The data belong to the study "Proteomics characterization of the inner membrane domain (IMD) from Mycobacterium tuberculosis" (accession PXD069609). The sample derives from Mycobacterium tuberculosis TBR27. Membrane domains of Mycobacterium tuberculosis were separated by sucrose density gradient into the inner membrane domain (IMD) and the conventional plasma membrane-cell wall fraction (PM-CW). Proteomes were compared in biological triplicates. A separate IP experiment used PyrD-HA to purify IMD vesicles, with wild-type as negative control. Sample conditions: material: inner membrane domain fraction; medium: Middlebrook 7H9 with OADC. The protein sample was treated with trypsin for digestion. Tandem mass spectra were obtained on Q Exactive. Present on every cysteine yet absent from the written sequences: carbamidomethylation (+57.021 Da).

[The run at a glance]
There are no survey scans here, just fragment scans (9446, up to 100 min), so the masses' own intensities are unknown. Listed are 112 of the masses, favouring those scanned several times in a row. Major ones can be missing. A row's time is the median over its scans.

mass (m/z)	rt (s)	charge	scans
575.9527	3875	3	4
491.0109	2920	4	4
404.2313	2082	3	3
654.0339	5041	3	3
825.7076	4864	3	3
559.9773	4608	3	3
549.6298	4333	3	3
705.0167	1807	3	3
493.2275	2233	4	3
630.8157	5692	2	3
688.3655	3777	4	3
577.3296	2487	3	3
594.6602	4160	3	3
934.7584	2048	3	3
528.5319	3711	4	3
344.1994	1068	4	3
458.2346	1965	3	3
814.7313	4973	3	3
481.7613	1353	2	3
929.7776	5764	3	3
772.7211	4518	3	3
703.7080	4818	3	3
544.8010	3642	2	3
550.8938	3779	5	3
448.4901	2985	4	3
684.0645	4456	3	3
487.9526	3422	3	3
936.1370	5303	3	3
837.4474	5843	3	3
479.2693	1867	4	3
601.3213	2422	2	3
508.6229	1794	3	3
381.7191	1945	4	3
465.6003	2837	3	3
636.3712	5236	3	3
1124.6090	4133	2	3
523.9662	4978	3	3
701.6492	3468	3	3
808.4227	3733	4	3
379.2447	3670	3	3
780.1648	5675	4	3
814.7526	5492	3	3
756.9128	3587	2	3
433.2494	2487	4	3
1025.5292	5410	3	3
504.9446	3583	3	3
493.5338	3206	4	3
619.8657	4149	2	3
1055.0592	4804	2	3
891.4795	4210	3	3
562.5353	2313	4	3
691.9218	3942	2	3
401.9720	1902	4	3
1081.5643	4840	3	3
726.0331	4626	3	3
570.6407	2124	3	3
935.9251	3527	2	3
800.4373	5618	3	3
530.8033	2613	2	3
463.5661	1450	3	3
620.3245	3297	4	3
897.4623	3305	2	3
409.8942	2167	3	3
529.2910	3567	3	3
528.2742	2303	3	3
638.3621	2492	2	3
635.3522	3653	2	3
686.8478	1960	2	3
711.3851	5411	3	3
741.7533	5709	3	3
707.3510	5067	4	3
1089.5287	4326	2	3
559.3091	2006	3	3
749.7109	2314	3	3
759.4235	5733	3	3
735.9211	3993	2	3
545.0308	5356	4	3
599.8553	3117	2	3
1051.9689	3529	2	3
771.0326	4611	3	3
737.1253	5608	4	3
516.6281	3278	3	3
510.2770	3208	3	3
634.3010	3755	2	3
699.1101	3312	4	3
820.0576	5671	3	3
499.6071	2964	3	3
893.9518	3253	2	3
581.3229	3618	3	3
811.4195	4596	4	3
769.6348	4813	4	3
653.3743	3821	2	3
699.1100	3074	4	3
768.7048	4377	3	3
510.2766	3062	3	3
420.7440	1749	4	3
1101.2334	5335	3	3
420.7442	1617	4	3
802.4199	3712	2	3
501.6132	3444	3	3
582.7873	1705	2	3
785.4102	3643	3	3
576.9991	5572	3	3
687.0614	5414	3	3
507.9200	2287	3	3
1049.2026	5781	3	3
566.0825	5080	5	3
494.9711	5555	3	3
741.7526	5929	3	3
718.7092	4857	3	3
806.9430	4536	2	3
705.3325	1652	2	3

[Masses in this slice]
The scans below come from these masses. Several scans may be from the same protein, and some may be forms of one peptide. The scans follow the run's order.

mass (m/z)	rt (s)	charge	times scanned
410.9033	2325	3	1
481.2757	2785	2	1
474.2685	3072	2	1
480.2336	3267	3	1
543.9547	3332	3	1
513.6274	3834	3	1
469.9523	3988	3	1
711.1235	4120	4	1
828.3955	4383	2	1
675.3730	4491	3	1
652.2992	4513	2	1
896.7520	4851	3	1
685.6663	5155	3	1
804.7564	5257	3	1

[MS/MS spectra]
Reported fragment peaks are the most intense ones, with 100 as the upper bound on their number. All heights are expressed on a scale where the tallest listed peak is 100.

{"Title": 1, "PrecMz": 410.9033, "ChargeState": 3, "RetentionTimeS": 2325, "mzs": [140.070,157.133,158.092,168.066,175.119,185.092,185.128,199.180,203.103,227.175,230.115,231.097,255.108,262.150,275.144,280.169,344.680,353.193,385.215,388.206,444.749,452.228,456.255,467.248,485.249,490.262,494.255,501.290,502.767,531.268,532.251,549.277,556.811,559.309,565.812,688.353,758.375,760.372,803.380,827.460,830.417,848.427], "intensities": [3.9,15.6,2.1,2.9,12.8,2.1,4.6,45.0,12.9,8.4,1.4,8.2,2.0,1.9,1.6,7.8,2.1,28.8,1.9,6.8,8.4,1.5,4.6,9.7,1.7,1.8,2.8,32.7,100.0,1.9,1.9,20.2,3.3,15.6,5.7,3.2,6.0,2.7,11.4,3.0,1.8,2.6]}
Top hit: LIAIDRPGYGR (99%)
Protein: Non-heme chloroperoxidase (cpo_1, A0A2I7WC89)
Interpreted peaks:
m/z 502.767: y9 2+
m/z 199.180: a2
m/z 353.193: y6 2+
m/z 549.277: y5
m/z 157.133: IA-CO internal
m/z 559.309: y10 2+
m/z 175.119: y1
m/z 803.380: y7-NH3
m/z 467.248: y8 2+
m/z 227.175: b2
m/z 185.128: IA internal
m/z 456.255: AIDR internal
m/z 688.353: y6-NH3
m/z 494.255: y9-NH3 2+
m/z 344.680: y6-NH3 2+
m/z 158.092: y1-NH3
m/z 385.215: IDR internal
m/z 532.251: y5-NH3
m/z 275.144: y5 2+
m/z 452.228: y4

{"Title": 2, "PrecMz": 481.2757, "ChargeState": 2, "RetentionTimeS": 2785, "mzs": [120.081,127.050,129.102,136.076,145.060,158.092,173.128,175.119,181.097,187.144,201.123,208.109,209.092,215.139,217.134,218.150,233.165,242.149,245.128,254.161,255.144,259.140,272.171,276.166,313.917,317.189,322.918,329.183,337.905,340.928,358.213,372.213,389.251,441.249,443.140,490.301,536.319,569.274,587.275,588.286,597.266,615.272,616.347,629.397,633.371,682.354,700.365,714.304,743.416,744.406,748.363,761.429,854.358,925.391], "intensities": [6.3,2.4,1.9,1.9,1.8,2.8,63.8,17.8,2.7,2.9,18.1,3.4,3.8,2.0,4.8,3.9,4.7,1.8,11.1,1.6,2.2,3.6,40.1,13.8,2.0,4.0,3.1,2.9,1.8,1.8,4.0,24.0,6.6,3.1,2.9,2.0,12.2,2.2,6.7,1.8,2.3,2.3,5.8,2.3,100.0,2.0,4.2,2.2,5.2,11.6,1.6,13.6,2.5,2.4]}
Top hit: SLQPFITR (99%)
Protein: Alpha-1,4-glucan:maltose-1-phosphate maltosyltransferase (glgE, P9WQ17)
Interpreted peaks:
m/z 633.371: y5
m/z 173.128: a2
m/z 201.123: b2
m/z 175.119: y1
m/z 276.166: y2
m/z 761.429: y6
m/z 536.319: y4
m/z 744.406: y6-NH3
m/z 245.128: PF internal
m/z 389.251: y3
m/z 120.081: immonium F
m/z 616.347: y5-NH3
m/z 743.416: y6-H2O
m/z 217.134: PF-CO internal
m/z 358.213: PFI internal
m/z 317.189: y5 2+
m/z 259.140: y2-NH3
m/z 187.144: IT-CO internal
m/z 329.183: b3
m/z 158.092: y1-NH3
m/z 215.139: IT internal
m/z 242.149: LQ internal

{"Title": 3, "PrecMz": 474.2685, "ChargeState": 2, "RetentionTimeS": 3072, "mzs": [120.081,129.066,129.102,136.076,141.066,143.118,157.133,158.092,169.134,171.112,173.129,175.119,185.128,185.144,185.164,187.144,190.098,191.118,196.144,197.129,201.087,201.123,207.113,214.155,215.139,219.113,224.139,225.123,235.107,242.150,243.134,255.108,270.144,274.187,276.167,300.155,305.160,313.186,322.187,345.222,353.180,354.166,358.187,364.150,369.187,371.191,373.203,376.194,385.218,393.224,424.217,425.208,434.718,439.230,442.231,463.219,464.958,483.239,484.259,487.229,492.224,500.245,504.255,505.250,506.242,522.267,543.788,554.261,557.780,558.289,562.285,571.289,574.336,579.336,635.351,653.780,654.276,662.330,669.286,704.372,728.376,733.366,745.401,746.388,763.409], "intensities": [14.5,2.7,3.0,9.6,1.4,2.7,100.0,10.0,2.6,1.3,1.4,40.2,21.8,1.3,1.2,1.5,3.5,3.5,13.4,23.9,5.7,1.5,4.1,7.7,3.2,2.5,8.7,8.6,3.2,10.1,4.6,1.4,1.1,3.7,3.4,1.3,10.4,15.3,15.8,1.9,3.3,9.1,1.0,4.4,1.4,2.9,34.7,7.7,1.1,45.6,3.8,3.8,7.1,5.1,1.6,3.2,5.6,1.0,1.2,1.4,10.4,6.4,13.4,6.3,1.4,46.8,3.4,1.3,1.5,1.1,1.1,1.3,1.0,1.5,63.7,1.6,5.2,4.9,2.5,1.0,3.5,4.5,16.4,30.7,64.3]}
Top hit: AIQLEAFR (99%)
Protein: Non-heme chloroperoxidase (cpo_1, A0A2I7WC89)
Interpreted peaks:
m/z 157.133: a2
m/z 763.409: y6
m/z 635.351: y5
m/z 522.267: y4
m/z 393.224: y3
m/z 175.119: y1
m/z 373.203: y6-H2O 2+
m/z 746.388: y6-NH3
m/z 185.128: b2
m/z 745.401: y6-H2O
m/z 322.187: y2
m/z 313.186: b3
m/z 120.081: immonium F
m/z 504.255: y4-H2O
m/z 305.160: y2-NH3
m/z 242.150: IQ internal
m/z 158.092: y1-NH3
m/z 225.123: LE-H2O internal
m/z 214.155: IQ-CO internal
m/z 376.194: y3-NH3
m/z 505.250: y4-H2O iso1
m/z 201.087: EA internal
m/z 243.134: LE internal
m/z 191.118: AF-CO internal
m/z 353.180: QLE-H2O internal
m/z 215.139: LE-CO internal
m/z 371.191: QLE internal
m/z 219.113: AF internal
m/z 442.231: QLEA internal

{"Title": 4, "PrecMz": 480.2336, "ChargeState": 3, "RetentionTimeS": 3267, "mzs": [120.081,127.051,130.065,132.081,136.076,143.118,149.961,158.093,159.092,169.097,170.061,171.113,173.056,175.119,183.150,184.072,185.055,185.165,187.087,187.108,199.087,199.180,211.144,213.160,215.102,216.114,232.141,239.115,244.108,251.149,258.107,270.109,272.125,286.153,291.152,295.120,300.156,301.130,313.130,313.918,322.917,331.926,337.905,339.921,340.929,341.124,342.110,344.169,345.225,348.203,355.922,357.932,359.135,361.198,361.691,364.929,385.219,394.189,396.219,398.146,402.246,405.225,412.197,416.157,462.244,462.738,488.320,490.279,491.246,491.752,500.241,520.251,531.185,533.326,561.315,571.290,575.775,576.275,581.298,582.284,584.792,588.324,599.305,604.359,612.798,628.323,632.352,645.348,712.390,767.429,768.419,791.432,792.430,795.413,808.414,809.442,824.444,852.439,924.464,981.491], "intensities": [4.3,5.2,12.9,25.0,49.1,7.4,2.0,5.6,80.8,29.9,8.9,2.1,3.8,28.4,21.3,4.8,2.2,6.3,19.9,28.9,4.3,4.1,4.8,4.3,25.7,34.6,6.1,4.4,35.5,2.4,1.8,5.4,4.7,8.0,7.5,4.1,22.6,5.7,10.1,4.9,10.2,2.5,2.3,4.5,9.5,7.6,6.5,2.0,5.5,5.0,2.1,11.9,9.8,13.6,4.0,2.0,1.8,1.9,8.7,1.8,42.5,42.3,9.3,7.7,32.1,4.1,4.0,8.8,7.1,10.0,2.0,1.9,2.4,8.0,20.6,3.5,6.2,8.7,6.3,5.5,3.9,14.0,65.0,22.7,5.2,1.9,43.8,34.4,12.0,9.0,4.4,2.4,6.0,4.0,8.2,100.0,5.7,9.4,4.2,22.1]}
Top hit: VDGWGDPIHTWR (99%)
Protein: Alpha-1,4-glucan:maltose-1-phosphate maltosyltransferase (glgE, P9WQ17)
Interpreted peaks:
m/z 809.442: y6
m/z 159.092: immonium W
m/z 599.305: y4
m/z 405.225: y6 2+
m/z 244.108: GW internal
m/z 216.114: GW-CO internal
m/z 462.244: y3
m/z 187.108: a2
m/z 175.119: y1
m/z 215.102: b2
m/z 300.156: y4 2+
m/z 981.491: y8
m/z 183.150: PI-CO internal
m/z 361.198: y2
m/z 712.390: y5
m/z 359.135: DGW internal
m/z 396.219: y6-H2O 2+
m/z 576.275: y9-NH3 2+ iso1
m/z 416.157: DGWG internal
m/z 291.152: y4-H2O 2+
m/z 491.246: y8 2+
m/z 581.298: y4-H2O
m/z 575.775: y9-NH3 2+
m/z 301.130: GWG internal
m/z 158.093: y1-NH3
m/z 582.284: y4-NH3
m/z 270.109: GDP internal
m/z 612.798: y10 2+
m/z 348.203: PIH internal
m/z 211.144: PI internal
m/z 272.125: b3
m/z 239.115: HT internal
m/z 924.464: y7
m/z 462.738: y7 2+
m/z 173.056: DG internal
m/z 791.432: y6-H2O
m/z 251.149: IH internal
m/z 344.169: y2-NH3

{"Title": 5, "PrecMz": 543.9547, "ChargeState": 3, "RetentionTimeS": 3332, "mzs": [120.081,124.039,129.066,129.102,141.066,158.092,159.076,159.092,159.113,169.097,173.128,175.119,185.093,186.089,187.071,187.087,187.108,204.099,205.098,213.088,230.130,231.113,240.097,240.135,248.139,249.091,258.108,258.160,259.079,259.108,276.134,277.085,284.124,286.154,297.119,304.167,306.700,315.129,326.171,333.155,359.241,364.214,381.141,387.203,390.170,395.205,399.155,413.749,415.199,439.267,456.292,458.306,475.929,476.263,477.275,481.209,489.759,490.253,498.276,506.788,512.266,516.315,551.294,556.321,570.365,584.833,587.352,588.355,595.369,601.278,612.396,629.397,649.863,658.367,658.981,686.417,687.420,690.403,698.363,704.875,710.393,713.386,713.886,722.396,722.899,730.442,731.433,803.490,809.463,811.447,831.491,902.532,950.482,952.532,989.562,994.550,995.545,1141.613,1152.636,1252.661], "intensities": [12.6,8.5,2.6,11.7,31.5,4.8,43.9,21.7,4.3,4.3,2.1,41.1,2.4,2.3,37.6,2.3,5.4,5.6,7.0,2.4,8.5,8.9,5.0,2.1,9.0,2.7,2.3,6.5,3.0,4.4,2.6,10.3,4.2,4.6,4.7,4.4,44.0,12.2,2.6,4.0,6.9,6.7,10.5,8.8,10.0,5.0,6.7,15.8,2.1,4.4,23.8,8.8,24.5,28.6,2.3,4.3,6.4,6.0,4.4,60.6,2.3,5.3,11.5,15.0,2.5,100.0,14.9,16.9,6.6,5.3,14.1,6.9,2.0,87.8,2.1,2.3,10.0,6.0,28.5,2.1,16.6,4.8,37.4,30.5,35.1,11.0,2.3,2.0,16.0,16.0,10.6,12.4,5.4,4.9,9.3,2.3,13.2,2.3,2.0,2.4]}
Top hit: GEQFGVWVDRPLAR (99%)
Protein: Alpha-1,4-glucan:maltose-1-phosphate maltosyltransferase (glgE, P9WQ17)
Interpreted peaks:
m/z 584.833: y10 2+
m/z 658.367: y11 2+
m/z 506.788: y8 2+
m/z 306.700: y5 2+
m/z 159.076: a2
m/z 175.119: y1
m/z 187.071: b2
m/z 713.886: y12-NH3 2+
m/z 722.899: y12 2+ iso1
m/z 722.396: y12 2+
m/z 456.292: y4
m/z 159.092: immonium W
m/z 710.393: y6-NH3
m/z 809.463: y7-NH3
m/z 413.749: y7 2+
m/z 556.321: y9 2+
m/z 612.396: y5
m/z 995.545: y8-NH3
m/z 120.081: immonium F
m/z 315.129: b3
m/z 248.139: QF-CO internal
m/z 205.098: FG internal
m/z 359.241: y3
m/z 364.214: y6 2+
m/z 595.369: y5-NH3
m/z 258.160: VW-CO internal
m/z 240.097: EQ-H2O internal
m/z 158.092: y1-NH3
m/z 713.386: y12-H2O 2+
m/z 297.119: b3-H2O
m/z 286.154: VW internal
m/z 498.276: y8-NH3 2+
m/z 304.167: FGV internal
m/z 439.267: y4-NH3
m/z 333.155: QFG internal
m/z 276.134: QF internal
m/z 258.108: EQ internal
m/z 994.550: y8-H2O

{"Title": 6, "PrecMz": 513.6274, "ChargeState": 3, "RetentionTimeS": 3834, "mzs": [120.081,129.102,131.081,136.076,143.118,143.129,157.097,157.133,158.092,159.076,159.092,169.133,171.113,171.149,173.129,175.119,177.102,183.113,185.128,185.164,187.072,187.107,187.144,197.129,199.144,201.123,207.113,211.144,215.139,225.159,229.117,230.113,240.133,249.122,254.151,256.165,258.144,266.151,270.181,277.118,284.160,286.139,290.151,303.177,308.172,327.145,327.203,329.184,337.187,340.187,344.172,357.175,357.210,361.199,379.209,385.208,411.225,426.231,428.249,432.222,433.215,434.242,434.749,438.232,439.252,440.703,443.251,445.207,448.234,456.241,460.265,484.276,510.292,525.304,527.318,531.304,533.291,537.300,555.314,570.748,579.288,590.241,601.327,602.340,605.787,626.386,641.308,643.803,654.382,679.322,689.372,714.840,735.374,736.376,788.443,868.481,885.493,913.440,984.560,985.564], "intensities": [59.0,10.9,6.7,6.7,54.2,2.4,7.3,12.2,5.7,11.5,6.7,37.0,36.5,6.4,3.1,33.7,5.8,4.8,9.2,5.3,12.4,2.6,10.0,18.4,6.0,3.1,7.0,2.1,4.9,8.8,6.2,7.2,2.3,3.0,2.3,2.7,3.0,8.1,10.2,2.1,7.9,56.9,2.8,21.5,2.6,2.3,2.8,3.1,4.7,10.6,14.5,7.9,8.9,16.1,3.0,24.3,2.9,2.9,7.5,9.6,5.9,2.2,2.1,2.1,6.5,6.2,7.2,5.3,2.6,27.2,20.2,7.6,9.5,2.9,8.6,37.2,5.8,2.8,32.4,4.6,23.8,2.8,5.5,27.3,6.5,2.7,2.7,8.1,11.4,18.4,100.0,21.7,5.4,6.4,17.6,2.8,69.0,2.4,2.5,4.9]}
Top hit: AVVGEVVPVSAAVWR (99%)
Protein: Alpha-1,4-glucan:maltose-1-phosphate maltosyltransferase (glgE, P9WQ17)
Interpreted peaks:
m/z 689.372: y6
m/z 885.493: y8
m/z 286.139: VGE internal
m/z 143.118: a2
m/z 531.304: y4
m/z 169.133: VP-CO internal
m/z 171.113: b2
m/z 175.119: y1
m/z 555.314: b6
m/z 602.340: y5
m/z 456.241: b5
m/z 385.208: VVGE internal
m/z 460.265: y3
m/z 197.129: VP internal
m/z 788.443: y7
m/z 361.199: y2
m/z 344.172: y2-NH3
m/z 187.072: GE internal
m/z 159.076: SA internal
m/z 654.382: b7
m/z 129.102: VG-CO internal
m/z 270.181: b3
m/z 527.318: a6
m/z 266.151: PVS-H2O internal
m/z 284.160: PVS internal
m/z 484.276: y9-NH3 2+
m/z 428.249: a5
m/z 157.097: VG internal
m/z 230.113: SAA internal
m/z 443.251: y8 2+
m/z 131.081: SA-CO internal
m/z 159.092: immonium W
m/z 171.149: VV-CO internal
m/z 229.117: EV internal
m/z 199.144: VV internal
m/z 158.092: y1-NH3
m/z 329.184: VSAA internal
m/z 201.123: EV-CO internal
m/z 258.144: VSA internal
m/z 426.231: PVSAA internal
m/z 525.304: PVSAAV internal
m/z 327.203: b4
m/z 537.300: b6-H2O
m/z 626.386: a7
m/z 256.165: VVG internal
m/z 187.107: VS internal
m/z 984.560: y9
m/z 240.133: VSA-H2O internal
m/z 434.242: y8-H2O 2+
m/z 434.749: y8-H2O 2+ iso1
m/z 438.232: b5-H2O
Probably mixed in: AVHKGDSVTITGFGVFEQR, charge 4, m/z 512.77; its peaks: y2 303.177, b3 308.172, y3 432.222, y4 579.288, y6 735.374

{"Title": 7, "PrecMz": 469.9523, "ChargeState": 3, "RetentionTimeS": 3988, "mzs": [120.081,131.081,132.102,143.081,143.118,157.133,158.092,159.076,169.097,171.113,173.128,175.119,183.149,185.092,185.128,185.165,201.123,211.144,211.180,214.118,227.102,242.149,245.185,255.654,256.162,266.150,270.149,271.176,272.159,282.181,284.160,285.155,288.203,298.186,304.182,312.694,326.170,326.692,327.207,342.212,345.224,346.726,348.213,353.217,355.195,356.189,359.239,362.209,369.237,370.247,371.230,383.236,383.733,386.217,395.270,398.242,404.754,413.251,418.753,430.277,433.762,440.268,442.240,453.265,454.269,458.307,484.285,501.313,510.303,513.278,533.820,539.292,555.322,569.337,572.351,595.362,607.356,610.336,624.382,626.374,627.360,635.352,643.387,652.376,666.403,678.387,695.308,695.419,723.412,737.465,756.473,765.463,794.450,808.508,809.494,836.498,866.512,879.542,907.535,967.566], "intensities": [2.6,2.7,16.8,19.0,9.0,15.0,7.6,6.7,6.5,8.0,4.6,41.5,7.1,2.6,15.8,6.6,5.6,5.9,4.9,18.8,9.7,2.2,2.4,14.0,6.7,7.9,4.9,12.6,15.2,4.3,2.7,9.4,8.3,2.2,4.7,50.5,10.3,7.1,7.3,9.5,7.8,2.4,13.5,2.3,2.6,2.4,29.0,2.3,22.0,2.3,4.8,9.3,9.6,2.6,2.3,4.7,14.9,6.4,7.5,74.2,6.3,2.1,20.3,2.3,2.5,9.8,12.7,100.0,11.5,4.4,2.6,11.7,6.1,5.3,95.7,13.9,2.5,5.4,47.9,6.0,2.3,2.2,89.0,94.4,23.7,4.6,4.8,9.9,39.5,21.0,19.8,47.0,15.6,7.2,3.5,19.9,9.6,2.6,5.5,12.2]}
Top hit: GLRDPLLAAAAALR (99%)
Protein: Alpha-1,4-glucan:maltose-1-phosphate maltosyltransferase (glgE, P9WQ17)
Interpreted peaks:
m/z 501.313: y5
m/z 572.351: y6
m/z 652.376: b6
m/z 643.387: y7
m/z 430.277: y4
m/z 624.382: a6
m/z 765.463: b7
m/z 175.119: y1
m/z 359.239: y3
m/z 737.465: a7
m/z 442.240: b4
m/z 836.498: b8
m/z 756.473: y8
m/z 143.081: AA internal
m/z 214.118: AAA internal
m/z 185.128: LA internal
m/z 157.133: LA-CO internal
m/z 484.285: y5-NH3
m/z 271.176: y2-NH3
m/z 539.292: b5
m/z 326.170: DPL internal
m/z 342.212: y3-NH3
m/z 285.155: AAAA internal
m/z 383.236: b7 2+
m/z 143.118: a2
m/z 288.203: y2
m/z 171.113: b2
m/z 158.092: y1-NH3
m/z 418.753: b8 2+
m/z 327.207: LAAA internal
m/z 808.508: a8
m/z 326.692: b6 2+
m/z 183.149: PL-CO internal
m/z 256.162: LAA internal
m/z 413.251: y4-NH3
m/z 555.322: y6-NH3
m/z 211.144: PL internal
m/z 907.535: b9
m/z 270.149: b5 2+
m/z 879.542: a9
m/z 454.269: b9 2+
m/z 395.270: PLLA internal
m/z 635.352: b6-NH3

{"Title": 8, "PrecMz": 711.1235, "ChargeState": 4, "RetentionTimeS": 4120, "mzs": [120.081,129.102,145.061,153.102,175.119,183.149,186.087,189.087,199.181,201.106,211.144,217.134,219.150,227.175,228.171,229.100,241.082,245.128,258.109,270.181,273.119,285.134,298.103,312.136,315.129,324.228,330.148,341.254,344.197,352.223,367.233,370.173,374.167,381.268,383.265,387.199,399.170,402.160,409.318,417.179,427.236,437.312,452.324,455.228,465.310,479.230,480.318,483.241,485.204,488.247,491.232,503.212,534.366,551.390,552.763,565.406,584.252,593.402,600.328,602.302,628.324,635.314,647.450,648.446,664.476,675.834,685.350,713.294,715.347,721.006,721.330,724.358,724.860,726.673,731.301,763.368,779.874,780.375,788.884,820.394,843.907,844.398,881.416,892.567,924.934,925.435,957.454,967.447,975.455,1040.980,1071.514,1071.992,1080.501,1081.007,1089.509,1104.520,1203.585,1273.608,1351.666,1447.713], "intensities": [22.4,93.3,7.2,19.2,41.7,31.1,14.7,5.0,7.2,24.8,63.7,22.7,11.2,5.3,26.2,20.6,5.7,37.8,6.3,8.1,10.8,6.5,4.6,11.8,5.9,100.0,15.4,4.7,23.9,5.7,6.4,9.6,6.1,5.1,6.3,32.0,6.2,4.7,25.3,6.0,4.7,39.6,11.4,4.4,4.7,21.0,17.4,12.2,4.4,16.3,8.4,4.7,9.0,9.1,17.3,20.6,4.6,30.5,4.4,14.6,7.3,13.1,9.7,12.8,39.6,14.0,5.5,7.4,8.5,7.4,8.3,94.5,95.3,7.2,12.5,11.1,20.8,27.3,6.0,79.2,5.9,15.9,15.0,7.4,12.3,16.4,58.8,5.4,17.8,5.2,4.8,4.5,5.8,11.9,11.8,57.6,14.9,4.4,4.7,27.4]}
Top hit: VKPLLIPMTSGQEPFVFHGQFTPDR (99%)
Protein: Alpha-1,4-glucan:maltose-1-phosphate maltosyltransferase (glgE, P9WQ17)
Interpreted peaks:
m/z 324.228: b6-NH3 2+
m/z 724.860: y12 2+ iso1
m/z 724.358: y12 2+
m/z 820.394: y7
m/z 211.144: b2-NH3
m/z 957.454: y8
m/z 1104.520: y9
m/z 175.119: y1
m/z 664.476: b6
m/z 437.312: PLLI internal
m/z 245.128: PF internal
m/z 387.199: y3
m/z 1447.713: y12
m/z 780.375: y13-NH3 2+
m/z 228.171: b2
m/z 201.106: PM-CO internal
m/z 344.197: PFV internal
m/z 217.134: PF-CO internal
m/z 120.081: immonium F
m/z 479.230: y8 2+
m/z 779.874: y13-H2O 2+
m/z 229.100: PM internal
m/z 975.455: y17 2+
m/z 552.763: y9 2+
m/z 925.435: y16 2+ iso1
m/z 488.247: y4
m/z 844.398: y14-NH3 2+
m/z 330.148: PMT internal
m/z 881.416: y15 2+
m/z 1203.585: y10
m/z 186.087: GQ internal
m/z 602.302: y10 2+
m/z 675.834: y11 2+
m/z 635.314: y5
m/z 924.934: y16 2+
m/z 483.241: y12 3+
m/z 1081.007: y19-H2O 2+ iso1
m/z 1089.509: y19 2+
m/z 312.136: PMT-H2O internal
m/z 452.324: KPLL internal
m/z 763.368: y6
m/z 273.119: y2-NH3
m/z 647.450: b6-NH3
m/z 370.173: y3-NH3
m/z 551.390: b5
m/z 534.366: b5-NH3
m/z 715.347: y12-H2O 2+
m/z 892.567: b8
m/z 628.324: PFVFH internal
m/z 726.673: y19 3+
m/z 145.061: SG internal
m/z 199.181: LL-CO internal
m/z 285.134: FH internal
m/z 258.109: QE internal
m/z 374.167: EPF internal
m/z 788.884: y13 2+
m/z 417.179: PMTS internal
m/z 843.907: y14-H2O 2+
m/z 315.129: GQE internal
m/z 1080.501: y19-H2O 2+
m/z 685.350: PFVFHG internal
m/z 227.175: LL internal
m/z 1040.980: y18 2+
m/z 381.268: b7 2+
m/z 189.087: TS internal
m/z 402.160: SGQE internal

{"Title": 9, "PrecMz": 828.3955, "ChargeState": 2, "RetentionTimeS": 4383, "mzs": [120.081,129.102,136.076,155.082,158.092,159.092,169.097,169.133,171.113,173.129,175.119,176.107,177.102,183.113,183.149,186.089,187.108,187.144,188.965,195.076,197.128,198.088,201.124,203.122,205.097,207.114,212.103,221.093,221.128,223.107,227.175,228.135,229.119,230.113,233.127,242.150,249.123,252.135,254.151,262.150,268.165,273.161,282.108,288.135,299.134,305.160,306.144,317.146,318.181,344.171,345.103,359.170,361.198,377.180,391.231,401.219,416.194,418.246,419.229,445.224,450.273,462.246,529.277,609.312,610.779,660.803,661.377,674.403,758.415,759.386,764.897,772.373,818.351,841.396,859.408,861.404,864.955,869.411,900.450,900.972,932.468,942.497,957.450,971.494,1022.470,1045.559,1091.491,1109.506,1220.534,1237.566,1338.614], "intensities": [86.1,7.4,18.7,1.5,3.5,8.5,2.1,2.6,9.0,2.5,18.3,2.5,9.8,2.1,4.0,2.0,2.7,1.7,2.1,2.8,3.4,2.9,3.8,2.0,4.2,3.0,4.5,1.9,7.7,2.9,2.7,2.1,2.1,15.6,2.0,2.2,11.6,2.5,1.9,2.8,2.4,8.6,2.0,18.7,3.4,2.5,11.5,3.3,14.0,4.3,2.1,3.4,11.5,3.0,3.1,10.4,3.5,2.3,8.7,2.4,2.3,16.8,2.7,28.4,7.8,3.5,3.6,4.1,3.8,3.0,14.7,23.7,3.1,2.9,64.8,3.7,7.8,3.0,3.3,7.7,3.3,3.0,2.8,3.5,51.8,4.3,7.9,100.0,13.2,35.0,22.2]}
Top hit: LGFTQSYSYFTWR (99%)
Protein: Alpha-1,4-glucan:maltose-1-phosphate maltosyltransferase (glgE, P9WQ17)
Interpreted peaks:
m/z 1109.506: y8
m/z 120.081: immonium F
m/z 859.408: y6
m/z 1022.470: y7
m/z 1237.566: y9
m/z 609.312: y4
m/z 772.373: y5
m/z 1338.614: y10
m/z 136.076: immonium Y
m/z 288.135: TW internal
m/z 175.119: y1
m/z 462.246: y3
m/z 230.113: TQ internal
m/z 318.181: b3
m/z 1220.534: y9-NH3
m/z 249.123: FT internal
m/z 306.144: GFT internal
m/z 361.198: y2
m/z 401.219: b4-H2O
m/z 177.102: GF-CO internal
m/z 171.113: b2
m/z 419.229: b4
m/z 159.092: immonium W
m/z 1091.491: y8-H2O
m/z 221.128: FT-CO internal
m/z 212.103: TQ-H2O internal
m/z 344.171: y2-NH3
m/z 205.097: GF internal
m/z 660.803: y10-H2O 2+
m/z 158.092: y1-NH3
m/z 299.134: TQS-H2O internal
m/z 359.170: FTQ-H2O internal
m/z 317.146: TQS internal
m/z 391.231: a4
m/z 377.180: FTQ internal
m/z 841.396: y6-H2O
m/z 529.277: b5-H2O
m/z 445.224: y3-NH3

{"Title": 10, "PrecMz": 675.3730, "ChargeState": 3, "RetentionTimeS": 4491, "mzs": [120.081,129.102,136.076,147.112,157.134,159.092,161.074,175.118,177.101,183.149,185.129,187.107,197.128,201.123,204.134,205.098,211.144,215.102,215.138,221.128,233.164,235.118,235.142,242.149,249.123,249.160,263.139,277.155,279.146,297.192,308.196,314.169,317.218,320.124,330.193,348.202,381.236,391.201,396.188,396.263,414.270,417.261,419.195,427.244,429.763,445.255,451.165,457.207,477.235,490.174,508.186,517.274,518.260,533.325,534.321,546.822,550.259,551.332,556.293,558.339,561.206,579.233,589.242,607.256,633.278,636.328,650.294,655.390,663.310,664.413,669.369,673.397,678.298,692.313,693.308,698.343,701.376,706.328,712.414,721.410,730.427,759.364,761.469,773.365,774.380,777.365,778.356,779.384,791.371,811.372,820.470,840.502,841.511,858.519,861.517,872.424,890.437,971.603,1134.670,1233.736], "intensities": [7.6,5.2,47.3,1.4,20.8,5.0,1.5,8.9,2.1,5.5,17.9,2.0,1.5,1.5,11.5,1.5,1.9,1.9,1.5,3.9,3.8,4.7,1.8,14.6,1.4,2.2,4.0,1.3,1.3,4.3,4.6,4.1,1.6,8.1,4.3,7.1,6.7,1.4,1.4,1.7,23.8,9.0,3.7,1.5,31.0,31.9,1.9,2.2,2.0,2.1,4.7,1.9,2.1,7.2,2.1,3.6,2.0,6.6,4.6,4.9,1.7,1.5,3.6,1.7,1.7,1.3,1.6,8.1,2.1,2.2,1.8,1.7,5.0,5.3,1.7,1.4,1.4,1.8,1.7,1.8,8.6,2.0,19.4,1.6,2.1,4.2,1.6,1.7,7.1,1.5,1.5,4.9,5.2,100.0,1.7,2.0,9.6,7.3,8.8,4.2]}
Top hit: IAGMGFDVVYLPPIHPIGK (99%)
Protein: Alpha-1,4-glucan:maltose-1-phosphate maltosyltransferase (glgE, P9WQ17)
Interpreted peaks:
m/z 858.519: y8
m/z 136.076: immonium Y
m/z 445.255: PPIH internal
m/z 429.763: y8 2+
m/z 414.270: y4
m/z 157.134: a2
m/z 761.469: y7
m/z 185.129: b2
m/z 242.149: b3
m/z 204.134: y2
m/z 890.437: b9
m/z 1134.670: y10
m/z 655.390: PPIHPI internal
m/z 320.124: GFD internal
m/z 120.081: immonium F
m/z 971.603: y9
m/z 791.371: b8
m/z 348.202: PIH internal
m/z 381.236: y7 2+
m/z 551.332: y5
m/z 183.149: LP-CO internal
m/z 692.313: b7
m/z 129.102: y1-H2O
m/z 558.339: PIHPI internal
m/z 235.118: HP internal
m/z 308.196: LPP internal
m/z 1233.736: y11
m/z 314.169: DVV internal
m/z 263.139: VY internal
m/z 419.195: GFDV internal
m/z 664.413: y6
m/z 249.160: YL-CO internal
m/z 177.101: GF-CO internal
m/z 477.235: DVVY internal
m/z 872.424: b9-H2O
m/z 187.107: y2-NH3
m/z 215.102: DV internal
m/z 211.144: LP internal
m/z 451.165: MGFD internal
m/z 669.369: prec-H2O 3+
m/z 235.142: VY-CO internal
m/z 396.263: y4-H2O
m/z 693.308: b7 iso1
m/z 773.365: b8-H2O
m/z 317.218: y3
m/z 205.098: GF internal
m/z 147.112: y1
m/z 277.155: YL internal

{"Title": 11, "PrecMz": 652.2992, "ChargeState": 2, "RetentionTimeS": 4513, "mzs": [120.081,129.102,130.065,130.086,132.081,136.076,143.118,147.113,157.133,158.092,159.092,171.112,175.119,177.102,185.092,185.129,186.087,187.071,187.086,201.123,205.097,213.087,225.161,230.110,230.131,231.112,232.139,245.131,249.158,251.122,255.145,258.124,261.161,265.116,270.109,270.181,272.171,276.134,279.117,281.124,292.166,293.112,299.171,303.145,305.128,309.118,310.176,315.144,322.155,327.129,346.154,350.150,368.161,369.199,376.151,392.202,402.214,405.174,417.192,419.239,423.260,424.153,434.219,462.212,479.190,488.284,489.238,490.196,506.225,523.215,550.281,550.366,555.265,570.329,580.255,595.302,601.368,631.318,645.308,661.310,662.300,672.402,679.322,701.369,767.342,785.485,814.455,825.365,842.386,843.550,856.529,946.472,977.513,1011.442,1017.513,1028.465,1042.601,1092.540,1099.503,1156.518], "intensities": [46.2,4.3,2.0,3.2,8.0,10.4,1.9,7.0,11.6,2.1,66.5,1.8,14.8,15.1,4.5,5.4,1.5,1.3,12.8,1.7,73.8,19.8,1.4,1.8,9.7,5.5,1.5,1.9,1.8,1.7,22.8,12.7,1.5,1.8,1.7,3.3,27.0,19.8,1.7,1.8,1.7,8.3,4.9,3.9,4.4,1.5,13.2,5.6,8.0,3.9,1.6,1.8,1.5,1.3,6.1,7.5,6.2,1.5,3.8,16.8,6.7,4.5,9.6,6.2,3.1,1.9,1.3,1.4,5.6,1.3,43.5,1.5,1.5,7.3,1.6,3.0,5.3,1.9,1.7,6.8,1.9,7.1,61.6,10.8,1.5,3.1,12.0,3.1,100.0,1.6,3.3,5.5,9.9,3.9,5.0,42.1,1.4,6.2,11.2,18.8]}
Top hit: FGAWYEMFPR (99%)
Protein: Alpha-1,4-glucan:maltose-1-phosphate maltosyltransferase (glgE, P9WQ17)
Interpreted peaks:
m/z 842.386: y6
m/z 205.097: b2
m/z 159.092: immonium W
m/z 679.322: y5
m/z 120.081: immonium F
m/z 550.281: y4
m/z 1028.465: y7
m/z 272.171: y2
m/z 255.145: y2-NH3
m/z 276.134: b3
m/z 1156.518: y9
m/z 419.239: y3
m/z 177.102: a2
m/z 175.119: y1
m/z 187.086: b2-H2O
m/z 258.124: b3-H2O
m/z 1099.503: y8
m/z 136.076: immonium Y
m/z 434.219: a4
m/z 293.112: YE internal
m/z 322.155: WY-CO internal
m/z 661.310: y5-H2O
m/z 402.214: y3-NH3
m/z 462.212: b4
m/z 315.144: GAW internal
m/z 506.225: y7-NH3 2+
m/z 424.153: YEM internal
m/z 1011.442: y7-NH3
m/z 479.190: WYE internal
m/z 825.365: y6-NH3
m/z 158.092: y1-NH3
m/z 245.131: FP internal
m/z 662.300: y5-NH3
m/z 350.150: WY internal
m/z 265.116: YE-CO internal
m/z 251.122: MF-CO internal
m/z 279.117: MF internal
Probably mixed in: GGPDYLMFLYK, charge 2, m/z 652.32; its peaks: y1 147.113, y2 310.176, b4 327.129, y3 423.260, b5 490.196, y4 570.329, y5 701.369, y6 814.455, y7 977.513, y8 1092.540

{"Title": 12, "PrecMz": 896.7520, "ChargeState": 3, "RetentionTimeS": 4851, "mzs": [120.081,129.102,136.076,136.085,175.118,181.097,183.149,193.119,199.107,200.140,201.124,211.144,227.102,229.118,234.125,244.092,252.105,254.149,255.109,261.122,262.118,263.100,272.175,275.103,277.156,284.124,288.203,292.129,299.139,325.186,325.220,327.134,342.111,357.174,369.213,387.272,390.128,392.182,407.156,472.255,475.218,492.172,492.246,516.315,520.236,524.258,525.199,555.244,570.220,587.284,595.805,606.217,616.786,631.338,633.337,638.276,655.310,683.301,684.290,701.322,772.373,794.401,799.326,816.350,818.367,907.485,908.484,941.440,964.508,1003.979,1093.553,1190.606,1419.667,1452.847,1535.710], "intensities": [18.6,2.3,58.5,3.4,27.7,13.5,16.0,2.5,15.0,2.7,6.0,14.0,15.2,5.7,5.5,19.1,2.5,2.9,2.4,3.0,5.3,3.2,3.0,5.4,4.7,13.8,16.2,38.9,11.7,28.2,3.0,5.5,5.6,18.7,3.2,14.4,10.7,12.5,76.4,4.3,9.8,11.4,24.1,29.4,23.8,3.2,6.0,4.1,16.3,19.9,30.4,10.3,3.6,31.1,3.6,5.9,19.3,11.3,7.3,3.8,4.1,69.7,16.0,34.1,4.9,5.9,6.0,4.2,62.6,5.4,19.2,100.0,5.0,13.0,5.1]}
Top hit: YQDIYPLNFDNDPEGLYDEVLR (99%)
Protein: Alpha-1,4-glucan:maltose-1-phosphate maltosyltransferase (glgE, P9WQ17)
Interpreted peaks:
m/z 1190.606: y10
m/z 407.156: b3
m/z 794.401: y6
m/z 964.508: y8
m/z 136.076: immonium Y
m/z 292.129: b2
m/z 631.338: y5
m/z 595.805: y10 2+
m/z 516.315: y4
m/z 325.186: PLN internal
m/z 175.118: y1
m/z 492.246: a4
m/z 520.236: b4
m/z 587.284: y10-NH3 2+
m/z 655.310: a5
m/z 1093.553: y9
m/z 244.092: QD internal
m/z 357.174: QDI internal
m/z 120.081: immonium F
m/z 288.203: y2
m/z 183.149: PL-CO internal
m/z 227.102: PE internal
m/z 199.107: PE-CO internal
m/z 387.272: y3
m/z 211.144: PL internal
m/z 284.124: PEG internal
m/z 392.182: DIY internal
m/z 492.172: FDND internal
m/z 683.301: b5
m/z 390.128: b3-NH3
m/z 908.484: y7 iso1
m/z 201.124: DI-CO internal
m/z 907.485: y7
m/z 229.118: DI internal
m/z 327.134: NDP internal
m/z 234.125: NF-CO internal
m/z 275.103: b2-NH3
m/z 262.118: NF internal
m/z 1419.667: y12
m/z 277.156: IY internal
m/z 472.255: PLNF internal
m/z 701.322: PLNFDN internal
m/z 263.100: FD internal
m/z 261.122: YP internal

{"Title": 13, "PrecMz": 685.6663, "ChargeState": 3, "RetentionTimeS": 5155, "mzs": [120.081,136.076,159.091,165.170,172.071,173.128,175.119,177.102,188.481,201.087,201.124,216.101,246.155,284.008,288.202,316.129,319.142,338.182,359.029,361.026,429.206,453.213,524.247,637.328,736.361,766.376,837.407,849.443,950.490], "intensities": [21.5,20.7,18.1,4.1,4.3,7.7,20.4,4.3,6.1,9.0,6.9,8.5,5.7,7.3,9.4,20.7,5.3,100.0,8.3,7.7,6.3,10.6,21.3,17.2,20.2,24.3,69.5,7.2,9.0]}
Top hit: WELTEFGNQIAELADYR (99%)
Protein: Alpha-1,4-glucan:maltose-1-phosphate maltosyltransferase (glgE, P9WQ17)
Interpreted peaks:
m/z 338.182: y2
m/z 837.407: y7
m/z 766.376: y6
m/z 120.081: immonium F
m/z 524.247: y4
m/z 136.076: immonium Y
m/z 316.129: b2
m/z 175.119: y1
m/z 159.091: immonium W
m/z 637.328: y5
m/z 453.213: y3
m/z 201.087: AE internal
m/z 950.490: y8
m/z 429.206: b3
m/z 319.142: FGN internal
m/z 172.071: GN internal

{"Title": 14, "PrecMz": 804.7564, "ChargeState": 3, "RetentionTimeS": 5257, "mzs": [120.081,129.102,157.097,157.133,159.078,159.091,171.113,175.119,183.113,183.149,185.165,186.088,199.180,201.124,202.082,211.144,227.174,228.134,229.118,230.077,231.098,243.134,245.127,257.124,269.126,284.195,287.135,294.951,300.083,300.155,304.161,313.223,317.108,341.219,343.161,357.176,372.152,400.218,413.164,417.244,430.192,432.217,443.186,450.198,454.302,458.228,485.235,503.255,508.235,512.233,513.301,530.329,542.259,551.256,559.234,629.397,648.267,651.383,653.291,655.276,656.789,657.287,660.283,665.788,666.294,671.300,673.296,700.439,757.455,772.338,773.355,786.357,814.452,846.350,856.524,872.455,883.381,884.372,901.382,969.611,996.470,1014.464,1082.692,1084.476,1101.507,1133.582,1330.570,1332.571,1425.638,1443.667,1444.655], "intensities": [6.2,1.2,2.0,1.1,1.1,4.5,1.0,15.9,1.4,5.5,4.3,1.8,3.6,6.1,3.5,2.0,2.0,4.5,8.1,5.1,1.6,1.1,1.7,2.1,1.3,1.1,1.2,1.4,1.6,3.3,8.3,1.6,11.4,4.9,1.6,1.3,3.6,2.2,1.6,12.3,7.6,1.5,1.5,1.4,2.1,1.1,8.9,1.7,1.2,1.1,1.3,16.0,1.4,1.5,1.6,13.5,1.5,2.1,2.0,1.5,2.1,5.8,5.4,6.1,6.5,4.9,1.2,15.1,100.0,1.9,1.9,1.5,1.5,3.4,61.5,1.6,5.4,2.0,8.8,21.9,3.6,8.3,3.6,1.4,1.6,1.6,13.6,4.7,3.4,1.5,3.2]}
Top hit: LDAGQGETELSNDLLVGAVLLER (99%)
Protein: Alpha-1,4-glucan:maltose-1-phosphate maltosyltransferase (glgE, P9WQ17)
Interpreted peaks:
m/z 757.455: y7
m/z 856.524: y8
m/z 969.611: y9
m/z 530.329: y4
m/z 175.119: y1
m/z 700.439: y6
m/z 1330.570: b13
m/z 629.397: y5
m/z 417.244: y3
m/z 317.108: SND internal
m/z 485.235: b5
m/z 901.382: b9
m/z 304.161: y2
m/z 1014.464: b10
m/z 229.118: b2
m/z 430.192: LSND internal
m/z 201.124: a2
m/z 883.381: b9-H2O
m/z 230.077: ND internal
m/z 341.219: LVGA internal
m/z 671.300: b7
m/z 228.134: VGA internal
m/z 199.180: LL-CO internal
m/z 996.470: b10-H2O
m/z 1082.692: y10
m/z 372.152: DAGQ internal
m/z 202.082: SN internal
m/z 1425.638: b14-H2O
m/z 300.155: b3
m/z 400.218: y3-NH3
m/z 257.124: AGQ internal
m/z 157.097: VG internal
m/z 884.372: b9-H2O iso1
m/z 227.174: LL internal
m/z 653.291: b7-H2O
m/z 186.088: GQ internal
m/z 1101.507: b11
m/z 231.098: ET internal
m/z 343.161: NDL internal
m/z 1443.667: b14
m/z 1084.476: b11-NH3
m/z 542.259: b6
m/z 513.301: y4-NH3
m/z 357.176: b4
m/z 129.102: VG-CO internal
m/z 287.135: y2-NH3
m/z 243.134: EL internal
m/z 284.195: AVL internal
m/z 171.113: AV internal

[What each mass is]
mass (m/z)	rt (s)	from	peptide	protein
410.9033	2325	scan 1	LIAIDRPGYGR	Non-heme chloroperoxidase (A0A2I7WC89)
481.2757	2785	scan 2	SLQPFITR	glgE
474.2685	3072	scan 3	AIQLEAFR	Non-heme chloroperoxidase (A0A2I7WC89)
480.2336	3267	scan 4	VDGWGDPIHTWR	glgE
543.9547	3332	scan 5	GEQFGVWVDRPLAR	glgE
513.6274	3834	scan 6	AVVGEVVPVSAAVWR	glgE
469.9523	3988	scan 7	GLRDPLLAAAAALR	glgE
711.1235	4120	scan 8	VKPLLIPMTSGQEPFVFHGQFTPDR	glgE
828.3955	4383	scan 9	LGFTQSYSYFTWR	glgE
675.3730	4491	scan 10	IAGMGFDVVYLPPIHPIGK	glgE
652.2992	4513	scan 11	FGAWYEMFPR	glgE
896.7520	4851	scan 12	YQDIYPLNFDNDPEGLYDEVLR	glgE
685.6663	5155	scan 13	WELTEFGNQIAELADYR	glgE
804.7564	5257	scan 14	LDAGQGETELSNDLLVGAVLLER	glgE

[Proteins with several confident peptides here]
- Scans 1 and 3: 2 peptides of Non-heme chloroperoxidase (cpo_1, A0A2I7WC89). These scans cover residues 70-80 and 216-223 of its 310 residues.
- Scans 2, 4, 5, 6, 7, 8, 9, 10, 11, 12, 13 and 14: 12 peptides of Alpha-1,4-glucan:maltose-1-phosphate maltosyltransferase (glgE, P9WQ17). These scans cover residues 36-50, 91-115, 123-134, 141-163, 171-184, 217-240, 266-284, 381-402, 461-473, 477-493 and 574-581 of its 701 residues.